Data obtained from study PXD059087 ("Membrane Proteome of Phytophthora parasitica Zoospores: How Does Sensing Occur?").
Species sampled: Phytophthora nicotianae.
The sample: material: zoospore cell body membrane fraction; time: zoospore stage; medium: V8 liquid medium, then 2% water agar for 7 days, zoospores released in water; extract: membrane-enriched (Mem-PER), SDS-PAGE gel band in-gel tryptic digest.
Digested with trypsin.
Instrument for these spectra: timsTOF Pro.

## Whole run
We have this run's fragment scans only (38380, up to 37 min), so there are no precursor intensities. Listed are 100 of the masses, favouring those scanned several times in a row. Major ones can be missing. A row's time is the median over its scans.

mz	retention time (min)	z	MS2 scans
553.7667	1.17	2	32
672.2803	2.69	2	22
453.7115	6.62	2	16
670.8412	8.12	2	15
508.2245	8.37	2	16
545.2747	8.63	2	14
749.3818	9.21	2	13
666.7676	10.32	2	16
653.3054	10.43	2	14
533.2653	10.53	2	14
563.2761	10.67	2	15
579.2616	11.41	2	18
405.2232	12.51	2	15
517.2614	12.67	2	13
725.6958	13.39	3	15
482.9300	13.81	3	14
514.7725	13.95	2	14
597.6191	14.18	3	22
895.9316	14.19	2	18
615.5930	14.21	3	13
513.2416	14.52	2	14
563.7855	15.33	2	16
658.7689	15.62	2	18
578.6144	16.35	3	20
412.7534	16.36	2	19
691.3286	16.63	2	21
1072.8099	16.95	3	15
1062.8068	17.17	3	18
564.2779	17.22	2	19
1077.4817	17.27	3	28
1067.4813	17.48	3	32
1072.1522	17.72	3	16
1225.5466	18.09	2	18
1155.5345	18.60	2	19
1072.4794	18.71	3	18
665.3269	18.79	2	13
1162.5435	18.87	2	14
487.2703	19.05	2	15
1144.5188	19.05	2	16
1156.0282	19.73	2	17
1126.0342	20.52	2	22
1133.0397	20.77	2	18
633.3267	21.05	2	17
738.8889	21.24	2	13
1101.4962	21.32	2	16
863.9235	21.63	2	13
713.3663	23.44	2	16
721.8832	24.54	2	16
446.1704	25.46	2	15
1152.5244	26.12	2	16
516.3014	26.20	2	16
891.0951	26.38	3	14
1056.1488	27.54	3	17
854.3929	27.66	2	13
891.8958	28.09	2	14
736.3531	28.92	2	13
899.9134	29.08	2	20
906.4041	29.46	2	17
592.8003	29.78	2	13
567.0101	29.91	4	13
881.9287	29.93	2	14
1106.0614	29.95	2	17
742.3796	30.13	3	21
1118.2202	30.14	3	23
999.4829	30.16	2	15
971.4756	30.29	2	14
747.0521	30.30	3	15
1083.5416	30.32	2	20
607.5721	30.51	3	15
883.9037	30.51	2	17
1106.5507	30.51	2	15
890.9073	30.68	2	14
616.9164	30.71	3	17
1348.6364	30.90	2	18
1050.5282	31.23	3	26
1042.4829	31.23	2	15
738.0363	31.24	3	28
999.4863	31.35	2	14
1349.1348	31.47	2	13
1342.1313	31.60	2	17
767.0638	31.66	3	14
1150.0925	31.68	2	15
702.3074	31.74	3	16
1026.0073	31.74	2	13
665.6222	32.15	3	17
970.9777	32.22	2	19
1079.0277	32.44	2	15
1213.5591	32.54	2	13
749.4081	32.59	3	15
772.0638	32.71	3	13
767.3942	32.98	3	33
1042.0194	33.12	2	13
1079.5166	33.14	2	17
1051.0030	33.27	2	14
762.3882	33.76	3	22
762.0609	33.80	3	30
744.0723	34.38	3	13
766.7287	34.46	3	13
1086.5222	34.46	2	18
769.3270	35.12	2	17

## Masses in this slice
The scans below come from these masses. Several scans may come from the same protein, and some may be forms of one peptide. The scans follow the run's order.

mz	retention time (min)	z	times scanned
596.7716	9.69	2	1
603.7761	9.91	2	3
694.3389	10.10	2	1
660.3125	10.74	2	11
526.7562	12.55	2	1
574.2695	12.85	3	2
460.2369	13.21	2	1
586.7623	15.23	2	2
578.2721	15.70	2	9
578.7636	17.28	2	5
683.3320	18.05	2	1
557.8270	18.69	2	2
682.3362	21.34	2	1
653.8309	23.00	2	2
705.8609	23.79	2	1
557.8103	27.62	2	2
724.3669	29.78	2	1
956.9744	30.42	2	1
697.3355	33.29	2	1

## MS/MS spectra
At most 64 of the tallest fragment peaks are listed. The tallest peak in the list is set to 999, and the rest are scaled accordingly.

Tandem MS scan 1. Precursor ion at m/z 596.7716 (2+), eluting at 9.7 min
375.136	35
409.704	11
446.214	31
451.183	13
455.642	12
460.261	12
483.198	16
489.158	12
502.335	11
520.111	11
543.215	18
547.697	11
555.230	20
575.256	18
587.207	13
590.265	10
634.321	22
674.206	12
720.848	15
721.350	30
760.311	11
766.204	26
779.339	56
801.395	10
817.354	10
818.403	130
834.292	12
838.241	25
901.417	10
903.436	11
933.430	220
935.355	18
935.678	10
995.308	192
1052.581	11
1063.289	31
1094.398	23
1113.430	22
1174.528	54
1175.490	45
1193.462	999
Peaks accounted for: 375.14 is b3 | 409.70 is y8²⁺ | 634.32 is y6 | 721.35 is y7 | 818.40 is y8 | 933.43 is y9
Possible identities:
  C(cam)VDPSSSDAVR (prob. 0.75)
Source protein: Transmembrane protein (AM587_10013633, A0A0W8BZE1), if the peptide is right

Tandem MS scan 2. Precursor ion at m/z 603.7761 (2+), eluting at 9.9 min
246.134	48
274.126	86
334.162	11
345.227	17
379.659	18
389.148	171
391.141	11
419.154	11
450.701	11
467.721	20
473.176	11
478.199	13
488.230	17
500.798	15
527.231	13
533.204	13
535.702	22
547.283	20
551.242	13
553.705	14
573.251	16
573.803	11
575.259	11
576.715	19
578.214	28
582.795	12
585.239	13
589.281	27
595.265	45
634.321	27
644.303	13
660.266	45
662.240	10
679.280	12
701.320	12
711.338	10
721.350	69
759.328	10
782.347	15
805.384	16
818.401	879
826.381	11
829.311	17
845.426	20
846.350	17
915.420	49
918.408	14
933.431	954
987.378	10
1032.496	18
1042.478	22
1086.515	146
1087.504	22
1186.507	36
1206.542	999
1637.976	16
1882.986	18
Peaks accounted for: 274.13 is b2 | 345.23 is y3 | 389.15 is b3 | 547.28 is y5 | 595.27 is parent-NH3²⁺ | 634.32 is y6 | 660.27 is b6 | 721.35 is y7 | 818.40 is y8 | 915.42 is y9-H2O | 933.43 is y9 | 1032.50 is y10 | 1206.54 is parent
Possible identities:
  C(pam)VDPSSSDAVR (prob. 0.90)
Source protein: Transmembrane protein (AM587_10013633, A0A0W8BZE1)

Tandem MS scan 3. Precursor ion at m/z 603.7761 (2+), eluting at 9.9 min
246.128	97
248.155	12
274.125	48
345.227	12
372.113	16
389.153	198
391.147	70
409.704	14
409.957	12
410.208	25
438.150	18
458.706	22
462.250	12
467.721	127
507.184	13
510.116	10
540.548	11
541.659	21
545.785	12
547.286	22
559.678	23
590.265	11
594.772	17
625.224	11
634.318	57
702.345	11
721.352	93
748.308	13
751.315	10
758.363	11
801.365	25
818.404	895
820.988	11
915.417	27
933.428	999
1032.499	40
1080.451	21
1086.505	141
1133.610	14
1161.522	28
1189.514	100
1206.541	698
Same precursor as scan 2 and at about the same time. Recurring here: scan 2's b3, y3, y5, y6, y7, y8, y9 and y10.
Peaks accounted for: 246.13 is a2 | 274.13 is b2 | 345.23 is y3 | 389.15 is b3 | 409.70 is y8²⁺ | 458.71 is y9-NH3²⁺ | 547.29 is y5 | 594.77 is parent-H2O²⁺ | 634.32 is y6 | 721.35 is y7 | 818.40 is y8 | 915.42 is y9-H2O | 933.43 is y9 | 1032.50 is y10 | 1206.54 is parent
Possible identities:
  C(pam)VDPSSSDAVR (prob. 0.90)
Source protein: Transmembrane protein (AM587_10013633, A0A0W8BZE1)

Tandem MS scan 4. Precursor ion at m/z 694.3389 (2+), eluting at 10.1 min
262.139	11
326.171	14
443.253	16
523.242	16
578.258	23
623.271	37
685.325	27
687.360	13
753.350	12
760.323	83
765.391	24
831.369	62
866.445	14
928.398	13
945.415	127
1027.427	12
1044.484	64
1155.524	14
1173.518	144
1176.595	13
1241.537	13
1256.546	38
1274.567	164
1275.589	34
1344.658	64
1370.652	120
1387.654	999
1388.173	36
Peaks accounted for: 262.14 is y2 | 326.17 is b3-H2O | 443.25 is b4 | 578.26 is y10-H2O²⁺ | 623.27 is y5 | 685.33 is parent-H2O²⁺ | 760.32 is y6 | 765.39 is b7 | 831.37 is y7 | 866.45 is b8 | 928.40 is y8-NH3 | 945.42 is y8 | 1044.48 is y9 | 1155.52 is y10-H2O | 1173.52 is y10 | 1241.54 is b11 | 1256.55 is y11-H2O | 1274.57 is y11 | 1387.65 is parent
Possible identities:
  LTEVNAHTEMDK (prob. 0.90)
Source protein: DNA 3'-5' helicase (AM587_10010962, A0A0W8C0N4)

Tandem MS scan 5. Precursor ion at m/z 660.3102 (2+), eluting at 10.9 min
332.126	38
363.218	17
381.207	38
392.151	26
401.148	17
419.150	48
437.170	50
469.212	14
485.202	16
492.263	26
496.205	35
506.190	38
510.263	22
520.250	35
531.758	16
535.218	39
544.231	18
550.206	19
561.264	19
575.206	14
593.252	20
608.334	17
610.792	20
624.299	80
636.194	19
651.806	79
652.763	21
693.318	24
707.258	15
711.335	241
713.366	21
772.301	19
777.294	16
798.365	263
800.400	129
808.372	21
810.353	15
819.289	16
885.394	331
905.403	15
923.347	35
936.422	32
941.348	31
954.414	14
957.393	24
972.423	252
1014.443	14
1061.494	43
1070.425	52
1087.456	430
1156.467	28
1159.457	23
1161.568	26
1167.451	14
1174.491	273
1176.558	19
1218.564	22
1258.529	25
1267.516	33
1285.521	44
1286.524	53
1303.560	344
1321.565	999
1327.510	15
Peaks accounted for: no assignments
Possible identities: no reliable match

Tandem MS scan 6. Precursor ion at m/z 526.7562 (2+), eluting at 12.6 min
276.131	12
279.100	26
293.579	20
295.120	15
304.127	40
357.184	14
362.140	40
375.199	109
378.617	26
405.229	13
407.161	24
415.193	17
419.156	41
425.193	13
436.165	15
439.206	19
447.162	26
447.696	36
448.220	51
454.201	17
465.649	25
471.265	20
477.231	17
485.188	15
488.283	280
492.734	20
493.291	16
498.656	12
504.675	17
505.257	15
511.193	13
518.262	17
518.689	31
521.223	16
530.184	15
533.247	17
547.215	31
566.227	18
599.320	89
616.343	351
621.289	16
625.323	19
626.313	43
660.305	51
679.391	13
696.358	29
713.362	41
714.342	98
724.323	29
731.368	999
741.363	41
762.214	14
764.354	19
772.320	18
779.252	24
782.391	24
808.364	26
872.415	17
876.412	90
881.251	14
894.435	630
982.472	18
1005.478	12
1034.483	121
Peaks accounted for: 279.10 is YD internal | 304.13 is b3-H2O | 375.20 is y3 | 419.16 is b4-H2O | 439.21 is y7-NH3²⁺ | 488.28 is y4 | 547.22 is b5-H2O | 599.32 is y5-NH3 | 616.34 is y5 | 660.31 is b6-H2O | 713.36 is y6-H2O | 714.34 is y6-NH3 | 731.37 is y6 | 894.44 is y7
Possible identities:
  GTYDQLEAR (prob. 0.99)
Source protein: Transmembrane protein (AM587_10013633, A0A0W8BZE1)

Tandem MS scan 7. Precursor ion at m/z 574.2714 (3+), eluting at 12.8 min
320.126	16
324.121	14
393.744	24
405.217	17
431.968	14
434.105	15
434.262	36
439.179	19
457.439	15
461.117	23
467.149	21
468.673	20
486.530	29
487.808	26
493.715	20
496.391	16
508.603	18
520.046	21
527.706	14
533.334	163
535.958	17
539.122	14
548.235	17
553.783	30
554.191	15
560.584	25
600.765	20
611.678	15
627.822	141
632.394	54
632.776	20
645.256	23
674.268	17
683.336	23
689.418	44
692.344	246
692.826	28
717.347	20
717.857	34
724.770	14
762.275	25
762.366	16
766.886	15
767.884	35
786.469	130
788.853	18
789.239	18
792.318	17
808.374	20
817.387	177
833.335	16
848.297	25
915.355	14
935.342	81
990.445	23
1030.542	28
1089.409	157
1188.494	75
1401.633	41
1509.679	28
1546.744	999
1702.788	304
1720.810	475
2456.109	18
Peaks accounted for: 320.13 is b3-H2O | 393.74 is y8²⁺ | 434.26 is y4 | 533.33 is y5 | 627.82 is y12²⁺ | 632.39 is y6 | 683.34 is y13-H2O²⁺ | 689.42 is y7 | 692.34 is y13²⁺ | 786.47 is y8 | 808.37 is y15-H2O²⁺ | 817.39 is y15²⁺ | 935.34 is b8 | 1030.54 is y10 | 1089.41 is b10 | 1188.49 is b11 | 1546.74 is y14 | 1720.81 is parent
Possible identities:
  SSYESHEDPGVVSVTK (prob. 0.99)
Source protein: Transaldolase (AM587_10015854, W2LGM5)

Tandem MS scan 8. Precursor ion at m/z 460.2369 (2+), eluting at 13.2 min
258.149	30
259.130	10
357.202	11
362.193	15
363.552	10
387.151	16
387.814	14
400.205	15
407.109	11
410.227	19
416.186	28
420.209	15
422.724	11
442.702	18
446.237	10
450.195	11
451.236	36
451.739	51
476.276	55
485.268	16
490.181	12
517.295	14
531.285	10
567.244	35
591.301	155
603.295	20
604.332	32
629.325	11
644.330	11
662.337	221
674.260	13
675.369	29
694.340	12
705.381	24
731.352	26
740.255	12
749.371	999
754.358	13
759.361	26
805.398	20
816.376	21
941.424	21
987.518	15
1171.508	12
Peaks accounted for: 258.15 is b3 | 259.13 is y2-NH3 | 422.72 is y8-H2O²⁺ | 451.24 is parent-H2O²⁺ | 476.28 is y4 | 591.30 is y5 | 644.33 is b7 | 662.34 is y6 | 731.35 is y7-H2O | 749.37 is y7
Possible identities:
  GLSADLSEK (prob. 0.99)
Source protein: Transaldolase (AM587_10015854, W2LGM5)

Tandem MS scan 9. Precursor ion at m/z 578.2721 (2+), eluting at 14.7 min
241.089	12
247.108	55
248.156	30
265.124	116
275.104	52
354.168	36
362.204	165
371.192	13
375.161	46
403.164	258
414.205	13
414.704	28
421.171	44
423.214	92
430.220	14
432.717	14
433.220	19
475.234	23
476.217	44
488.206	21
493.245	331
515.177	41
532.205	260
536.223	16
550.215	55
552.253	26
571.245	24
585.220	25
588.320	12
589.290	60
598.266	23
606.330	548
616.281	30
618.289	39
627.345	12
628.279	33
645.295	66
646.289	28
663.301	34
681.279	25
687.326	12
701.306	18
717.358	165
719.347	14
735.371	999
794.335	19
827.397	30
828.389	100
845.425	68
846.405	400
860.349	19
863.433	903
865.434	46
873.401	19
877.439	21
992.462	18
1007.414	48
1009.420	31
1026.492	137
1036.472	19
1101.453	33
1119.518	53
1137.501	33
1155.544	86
Peaks accounted for: 248.16 is y2 | 275.10 is b2-H2O | 362.20 is y3 | 371.19 is QEL internal | 403.16 is b3-H2O | 421.17 is b3 | 423.21 is y7-H2O²⁺ | 475.23 is y4-H2O | 476.22 is y4-NH3 | 493.25 is y4 | 532.21 is b4-H2O | 550.22 is b4 | 588.32 is y5-H2O | 606.33 is y5 | 645.30 is b5-H2O | 663.30 is b5 | 717.36 is y6-H2O | 735.37 is y6 | 794.34 is b6 | 845.43 is y7-H2O | 846.41 is y7-NH3 | 863.43 is y7 | 1009.42 is b8 | 1026.49 is y8 | 1155.54 is parent
Possible identities:
  EYQELMNTK (prob. 0.99)

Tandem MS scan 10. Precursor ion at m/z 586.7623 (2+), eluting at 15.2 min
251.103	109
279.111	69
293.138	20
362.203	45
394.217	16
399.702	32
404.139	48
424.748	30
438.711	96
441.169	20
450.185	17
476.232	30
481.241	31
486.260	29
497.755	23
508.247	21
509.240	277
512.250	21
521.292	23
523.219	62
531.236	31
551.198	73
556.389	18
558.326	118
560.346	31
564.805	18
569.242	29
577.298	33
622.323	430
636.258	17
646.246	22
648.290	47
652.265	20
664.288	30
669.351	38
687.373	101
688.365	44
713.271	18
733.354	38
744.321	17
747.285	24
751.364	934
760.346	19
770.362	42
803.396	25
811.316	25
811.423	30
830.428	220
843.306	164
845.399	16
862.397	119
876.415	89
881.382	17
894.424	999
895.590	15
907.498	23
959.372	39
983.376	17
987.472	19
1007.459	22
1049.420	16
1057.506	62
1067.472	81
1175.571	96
Peaks accounted for: 362.20 is y3 | 509.24 is y4 | 551.20 is b4 | 558.33 is y5-CH4SO | 622.32 is y5 | 664.29 is b5 | 733.35 is y6-H2O | 751.36 is y6 | 811.32 is b6 | 862.40 is y7-H2O
Possible identities:
  EYQ(deam)ELM(ox)NTK (prob. 0.95)

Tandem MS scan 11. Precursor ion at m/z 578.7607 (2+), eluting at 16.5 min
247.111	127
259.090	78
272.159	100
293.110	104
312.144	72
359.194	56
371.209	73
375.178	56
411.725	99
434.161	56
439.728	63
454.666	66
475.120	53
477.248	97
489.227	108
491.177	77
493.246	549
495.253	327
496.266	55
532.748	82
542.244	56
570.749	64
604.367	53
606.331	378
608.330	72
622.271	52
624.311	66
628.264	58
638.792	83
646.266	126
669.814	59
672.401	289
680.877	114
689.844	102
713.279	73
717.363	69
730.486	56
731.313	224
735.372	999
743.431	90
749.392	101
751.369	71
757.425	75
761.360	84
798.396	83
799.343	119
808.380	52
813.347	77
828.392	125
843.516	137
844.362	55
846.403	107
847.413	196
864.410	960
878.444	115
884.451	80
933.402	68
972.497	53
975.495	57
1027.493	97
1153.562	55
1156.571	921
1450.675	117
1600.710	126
Relative to scan 9, this peptide measures about 0.98 Da heavier. Shared peaks include that scan's y4, y5 and y6. Moved by the same mass: scan 9's y7 to 864.41.
Peaks accounted for: 293.11 is b2 | 493.25 is y4 | 606.33 is y5 | 646.27 is b5-H2O | 717.36 is y6-H2O | 735.37 is y6 | 846.40 is y7-H2O | 864.41 is y7 | 1027.49 is y8
Possible identities:
  EYQ(deam)ELMNTK (prob. 0.99)

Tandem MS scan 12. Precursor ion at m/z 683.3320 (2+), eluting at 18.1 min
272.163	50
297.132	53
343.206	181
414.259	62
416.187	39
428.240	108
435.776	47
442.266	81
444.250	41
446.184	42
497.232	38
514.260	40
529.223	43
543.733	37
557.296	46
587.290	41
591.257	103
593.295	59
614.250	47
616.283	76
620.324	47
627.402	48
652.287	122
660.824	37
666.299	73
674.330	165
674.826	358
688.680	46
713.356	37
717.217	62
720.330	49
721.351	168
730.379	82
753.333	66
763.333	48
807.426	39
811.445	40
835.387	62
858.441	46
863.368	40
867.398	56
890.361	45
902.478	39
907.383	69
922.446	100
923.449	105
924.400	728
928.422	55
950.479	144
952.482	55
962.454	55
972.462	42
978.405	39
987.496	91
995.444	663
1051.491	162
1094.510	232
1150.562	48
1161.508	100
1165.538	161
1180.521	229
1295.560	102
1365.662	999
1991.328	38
Peaks accounted for: 272.16 is b3 | 442.27 is b5 | 652.29 is y6 | 674.33 is parent-H2O²⁺ | 674.83 is parent-NH3²⁺ | 753.33 is y7 | 867.40 is y8 | 907.38 is y9-NH3 | 924.40 is y9 | 978.41 is y10-NH3 | 995.44 is y10 | 1094.51 is y11 | 1165.54 is y12 | 1365.66 is parent
Possible identities:
  LSAVAGNTAMSGMR (prob. 0.99)
Source protein: Transmembrane protein (AM587_10013633, A0A0W8BZE1)

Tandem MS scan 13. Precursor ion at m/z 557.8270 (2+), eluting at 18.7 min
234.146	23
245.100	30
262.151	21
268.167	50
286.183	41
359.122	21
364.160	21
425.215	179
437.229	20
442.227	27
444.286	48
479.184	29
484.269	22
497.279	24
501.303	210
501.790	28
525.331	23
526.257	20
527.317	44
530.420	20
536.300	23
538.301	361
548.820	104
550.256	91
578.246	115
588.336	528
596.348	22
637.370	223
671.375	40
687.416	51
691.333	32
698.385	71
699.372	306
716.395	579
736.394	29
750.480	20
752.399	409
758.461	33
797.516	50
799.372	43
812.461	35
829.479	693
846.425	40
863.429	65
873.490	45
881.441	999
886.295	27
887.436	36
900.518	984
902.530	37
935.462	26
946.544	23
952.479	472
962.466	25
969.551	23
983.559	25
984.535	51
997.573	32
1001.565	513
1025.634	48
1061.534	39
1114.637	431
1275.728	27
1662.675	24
Peaks accounted for: 234.15 is y2 | 268.17 is b3-H2O | 444.29 is y4 | 501.30 is y5 | 527.32 is b5 | 548.82 is parent-H2O²⁺ | 588.34 is y6 | 596.35 is b6-H2O | 671.38 is b7 | 698.39 is y7-H2O | 699.37 is y7-NH3 | 716.40 is y7 | 812.46 is y8-NH3 | 829.48 is y8 | 900.52 is y9 | 983.56 is y10-H2O | 984.54 is y10-NH3 | 1001.57 is y10
Possible identities:
  ITALQSGPLSK (prob. 0.99)
Source protein: Transmembrane protein (AM587_10013633, A0A0W8BZE1)

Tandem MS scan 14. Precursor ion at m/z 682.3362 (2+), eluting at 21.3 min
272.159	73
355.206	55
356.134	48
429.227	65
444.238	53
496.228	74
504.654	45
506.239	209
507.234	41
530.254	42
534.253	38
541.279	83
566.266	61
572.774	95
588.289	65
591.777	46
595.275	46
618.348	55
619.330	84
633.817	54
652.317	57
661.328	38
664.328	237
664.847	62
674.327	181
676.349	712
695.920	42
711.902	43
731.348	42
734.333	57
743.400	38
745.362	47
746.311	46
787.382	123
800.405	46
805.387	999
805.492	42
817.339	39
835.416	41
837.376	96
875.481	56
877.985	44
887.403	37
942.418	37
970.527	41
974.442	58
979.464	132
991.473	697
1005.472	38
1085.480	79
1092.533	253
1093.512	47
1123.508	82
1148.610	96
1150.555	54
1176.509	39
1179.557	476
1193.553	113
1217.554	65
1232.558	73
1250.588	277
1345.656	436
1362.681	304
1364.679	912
Peaks accounted for: 272.16 is b3 | 355.21 is b4-H2O | 496.23 is y8²⁺ | 506.24 is y4 | 541.28 is b5-H2O | 619.33 is y5 | 676.35 is y6 | 745.36 is b7 | 787.38 is y7-H2O | 805.39 is y7 | 974.44 is y8-NH3 | 991.47 is y8 | 1092.53 is y9 | 1179.56 is y10 | 1217.55 is b11 | 1232.56 is y11-H2O | 1250.59 is y11
Possible identities:
  IASTWEGIQAC(cam)K (prob. 0.99)
Source protein: Transaldolase (AM587_10015854, W2LGM5)

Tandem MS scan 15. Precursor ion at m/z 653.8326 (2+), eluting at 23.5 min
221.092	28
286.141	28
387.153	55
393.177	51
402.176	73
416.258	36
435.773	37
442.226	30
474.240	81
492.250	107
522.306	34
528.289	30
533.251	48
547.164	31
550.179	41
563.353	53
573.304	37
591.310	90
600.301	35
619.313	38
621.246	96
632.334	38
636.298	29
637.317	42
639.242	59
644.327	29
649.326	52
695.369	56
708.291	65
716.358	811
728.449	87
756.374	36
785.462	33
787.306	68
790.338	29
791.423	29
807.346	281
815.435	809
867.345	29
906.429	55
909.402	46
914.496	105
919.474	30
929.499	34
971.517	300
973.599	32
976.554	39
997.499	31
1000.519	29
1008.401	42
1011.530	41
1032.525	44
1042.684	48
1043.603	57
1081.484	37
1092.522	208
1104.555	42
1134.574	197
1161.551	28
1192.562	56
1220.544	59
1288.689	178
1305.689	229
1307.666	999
Peaks accounted for: 393.18 is b4 | 474.24 is b5-H2O | 492.25 is b5 | 573.30 is b6-H2O | 591.31 is b6 | 619.31 is y5 | 716.36 is y6 | 815.44 is y7 | 914.50 is y8 | 971.52 is y9 | 1134.57 is y10
Possible identities:
  TAYGVVPIEDSR (prob. 0.99)
Source protein: chorismate mutase (AM587_10014814, A0A0W8B668)

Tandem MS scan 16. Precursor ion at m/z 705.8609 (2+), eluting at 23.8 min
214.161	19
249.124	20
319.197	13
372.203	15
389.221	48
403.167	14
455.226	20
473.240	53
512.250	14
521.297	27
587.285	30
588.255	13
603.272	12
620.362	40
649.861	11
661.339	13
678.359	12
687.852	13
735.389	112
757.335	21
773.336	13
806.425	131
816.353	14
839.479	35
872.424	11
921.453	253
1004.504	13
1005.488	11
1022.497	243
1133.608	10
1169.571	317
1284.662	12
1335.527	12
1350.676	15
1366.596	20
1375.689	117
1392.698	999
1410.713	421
Peaks accounted for: 249.12 is FT internal | 319.20 is y3 | 389.22 is b3 | 473.24 is b4-NH3 | 521.30 is y5 | 587.29 is b5-H2O | 620.36 is y6 | 735.39 is y7 | 806.43 is y8 | 872.42 is b8-H2O | 921.45 is y9 | 1022.50 is y10 | 1169.57 is y11 | 1410.71 is parent
Possible identities:
  QLFTDADVTTATK (prob. 0.99)
Source protein: Transmembrane protein (AM587_10013633, A0A0W8BZE1)

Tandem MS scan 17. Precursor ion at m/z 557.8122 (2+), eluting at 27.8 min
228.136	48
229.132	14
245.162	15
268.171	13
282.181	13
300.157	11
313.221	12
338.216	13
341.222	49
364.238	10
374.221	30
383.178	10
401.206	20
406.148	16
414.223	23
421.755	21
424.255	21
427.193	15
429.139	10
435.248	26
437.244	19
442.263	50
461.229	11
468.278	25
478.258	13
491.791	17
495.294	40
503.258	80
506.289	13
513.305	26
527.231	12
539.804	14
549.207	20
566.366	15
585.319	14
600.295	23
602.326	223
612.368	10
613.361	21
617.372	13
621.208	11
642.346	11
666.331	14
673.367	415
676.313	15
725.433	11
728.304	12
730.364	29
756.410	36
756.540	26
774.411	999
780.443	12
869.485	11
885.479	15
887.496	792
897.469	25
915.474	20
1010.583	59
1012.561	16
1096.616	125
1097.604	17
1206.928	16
Peaks accounted for: 228.14 is b2 | 229.13 is y2-NH3 | 300.16 is AVE internal | 313.22 is a3 | 341.22 is b3 | 374.22 is y3 | 401.21 is TAVE internal | 424.26 is b4-H2O | 435.25 is y8-H2O²⁺ | 442.26 is b4 | 491.79 is y9-H2O²⁺ | 495.29 is b5-H2O | 503.26 is y4 | 513.31 is b5 | 602.33 is y5 | 612.37 is b6 | 673.37 is y6 | 756.41 is y7-H2O | 774.41 is y7 | 869.49 is b8 | 887.50 is y8
Possible identities:
  NLLTAVEQAR (prob. 0.99)
Source protein: Transmembrane protein (AM587_10013633, A0A0W8BZE1)

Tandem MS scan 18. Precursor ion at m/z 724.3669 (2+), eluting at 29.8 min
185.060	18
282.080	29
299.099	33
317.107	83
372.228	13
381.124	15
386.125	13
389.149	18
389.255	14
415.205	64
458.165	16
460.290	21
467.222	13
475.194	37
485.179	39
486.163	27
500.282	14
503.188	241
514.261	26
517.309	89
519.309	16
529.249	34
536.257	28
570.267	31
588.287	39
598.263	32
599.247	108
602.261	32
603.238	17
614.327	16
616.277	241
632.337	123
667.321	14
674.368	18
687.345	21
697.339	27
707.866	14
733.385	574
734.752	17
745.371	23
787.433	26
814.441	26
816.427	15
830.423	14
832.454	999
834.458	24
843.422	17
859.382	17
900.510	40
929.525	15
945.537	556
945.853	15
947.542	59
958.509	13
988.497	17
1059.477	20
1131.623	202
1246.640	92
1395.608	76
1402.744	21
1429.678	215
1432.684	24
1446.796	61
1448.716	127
Peaks accounted for: 299.10 is b3-H2O | 317.11 is b3 | 372.23 is y3-NH3 | 389.15 is SDW internal | 389.26 is y3 | 460.29 is y4 | 475.19 is a4 | 485.18 is b4-H2O | 486.16 is b4-NH3 | 500.28 is y5-NH3 | 503.19 is b4 | 517.31 is y5 | 598.26 is b5-H2O | 599.25 is b5-NH3 | 614.33 is y6-H2O | 616.28 is b5 | 632.34 is y6 | 697.34 is b6-H2O | 733.39 is y7 | 814.44 is y8-H2O | 832.45 is y8 | 945.54 is y9 | 1059.48 is b10 | 1131.62 is y10 | 1246.64 is y11
Possible identities:
  NSDWIVTDGATLR (prob. 0.99)
Source protein: Transmembrane protein (AM587_10013633, A0A0W8BZE1)

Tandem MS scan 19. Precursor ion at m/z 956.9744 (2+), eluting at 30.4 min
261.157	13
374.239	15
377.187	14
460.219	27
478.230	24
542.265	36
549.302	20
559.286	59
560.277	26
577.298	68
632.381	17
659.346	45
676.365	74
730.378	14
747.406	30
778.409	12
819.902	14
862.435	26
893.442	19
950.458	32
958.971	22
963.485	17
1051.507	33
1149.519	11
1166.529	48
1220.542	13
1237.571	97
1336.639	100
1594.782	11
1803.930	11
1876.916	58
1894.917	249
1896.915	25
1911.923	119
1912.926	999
Peaks accounted for: 261.16 is y2 | 374.24 is y3 | 377.19 is b3 | 460.22 is b4-H2O | 478.23 is b4 | 549.30 is a5 | 559.29 is b5-H2O | 560.28 is b5-NH3 | 577.30 is b5 | 659.35 is b6-NH3 | 676.37 is b6 | 730.38 is b7-NH3 | 747.41 is b7 | 778.41 is y6 | 862.44 is b8 | 893.44 is y7 | 950.46 is y8 | 963.49 is b9 | 1051.51 is y9 | 1149.52 is y10-NH3 | 1166.53 is y10 | 1220.54 is y11-NH3 | 1237.57 is y11 | 1336.64 is y12 | 1912.93 is parent
Possible identities:
  QFTTVVADTGDFEQINK (prob. 0.99)
Source protein: Transaldolase (AM587_10015854, W2LGM5)

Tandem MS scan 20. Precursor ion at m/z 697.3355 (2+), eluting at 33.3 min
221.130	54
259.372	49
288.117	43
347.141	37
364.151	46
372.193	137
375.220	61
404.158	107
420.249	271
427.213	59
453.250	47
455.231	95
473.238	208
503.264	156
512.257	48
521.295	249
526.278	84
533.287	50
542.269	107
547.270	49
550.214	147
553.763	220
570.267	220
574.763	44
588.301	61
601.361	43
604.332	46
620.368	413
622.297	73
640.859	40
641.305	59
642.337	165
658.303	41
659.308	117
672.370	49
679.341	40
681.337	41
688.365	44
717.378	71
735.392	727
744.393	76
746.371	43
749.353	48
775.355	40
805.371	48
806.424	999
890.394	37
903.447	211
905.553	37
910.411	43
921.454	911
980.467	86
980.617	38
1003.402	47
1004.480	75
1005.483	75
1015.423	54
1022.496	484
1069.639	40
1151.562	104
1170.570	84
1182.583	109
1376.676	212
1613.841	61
Relative to scan 16, the neutral mass is about 17.05 Da lighter. Recurring here: that scan's y5, y6, y7, y8, y9 and y10.
Peaks accounted for: 364.15 is FTD internal | 372.19 is b3 | 420.25 is y4 | 455.23 is b4-H2O | 473.24 is b4 | 521.30 is y5 | 570.27 is b5-H2O | 620.37 is y6 | 641.31 is b6-H2O | 659.31 is b6 | 717.38 is y7-H2O | 735.39 is y7 | 806.42 is y8 | 903.45 is y9-H2O | 921.45 is y9 | 1004.48 is y10-H2O | 1005.48 is y10-NH3 | 1022.50 is y10 | 1151.56 is y11-H2O
Possible identities:
  (pyro)-QLFTDADVTTATK (prob. 0.90)
Source protein: Transmembrane protein (AM587_10013633, A0A0W8BZE1)

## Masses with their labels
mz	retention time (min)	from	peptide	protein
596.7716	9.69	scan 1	C(cam)VDPSSSDAVR (uncertain)	Transmembrane protein (A0A0W8BZE1), if the peptide is right
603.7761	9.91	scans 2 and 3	C(pam)VDPSSSDAVR	Transmembrane protein (A0A0W8BZE1)
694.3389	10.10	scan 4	LTEVNAHTEMDK	DNA 3'-5' helicase (A0A0W8C0N4)
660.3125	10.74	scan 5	unknown	-
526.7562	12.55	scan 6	GTYDQLEAR	Transmembrane protein (A0A0W8BZE1)
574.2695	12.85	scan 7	SSYESHEDPGVVSVTK	Transaldolase (W2LGM5)
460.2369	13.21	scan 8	GLSADLSEK	Transaldolase (W2LGM5)
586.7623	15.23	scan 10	EYQ(deam)ELM(ox)NTK	-
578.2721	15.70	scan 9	EYQELMNTK	-
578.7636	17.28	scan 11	EYQ(deam)ELMNTK	-
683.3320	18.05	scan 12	LSAVAGNTAMSGMR	Transmembrane protein (A0A0W8BZE1)
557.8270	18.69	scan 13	ITALQSGPLSK	Transmembrane protein (A0A0W8BZE1)
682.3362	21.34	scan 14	IASTWEGIQAC(cam)K	Transaldolase (W2LGM5)
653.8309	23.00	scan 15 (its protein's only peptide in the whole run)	TAYGVVPIEDSR	chorismate mutase (A0A0W8B668) (rests on one peptide)
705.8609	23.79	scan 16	QLFTDADVTTATK	Transmembrane protein (A0A0W8BZE1)
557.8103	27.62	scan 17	NLLTAVEQAR	Transmembrane protein (A0A0W8BZE1)
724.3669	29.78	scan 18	NSDWIVTDGATLR	Transmembrane protein (A0A0W8BZE1)
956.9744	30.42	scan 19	QFTTVVADTGDFEQINK	Transaldolase (W2LGM5)
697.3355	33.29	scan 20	(pyro)-QLFTDADVTTATK	Transmembrane protein (A0A0W8BZE1)

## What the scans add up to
- Scans 2, 3, 6, 12, 13, 16, 17, 18 and 20: 7 peptides of Transmembrane protein (AM587_10013633, A0A0W8BZE1). These scans cover residues 85-98, 129-139, 181-193, 326-338, 744-754, 764-773 and 834-842 of its 891 residues. Scan 1 may belong here too.
- Scans 7, 8, 14 and 19: 4 peptides of Transaldolase (AM587_10015854, W2LGM5). These scans cover residues 20-36, 71-79, 145-156 and 205-220 of its 334 residues.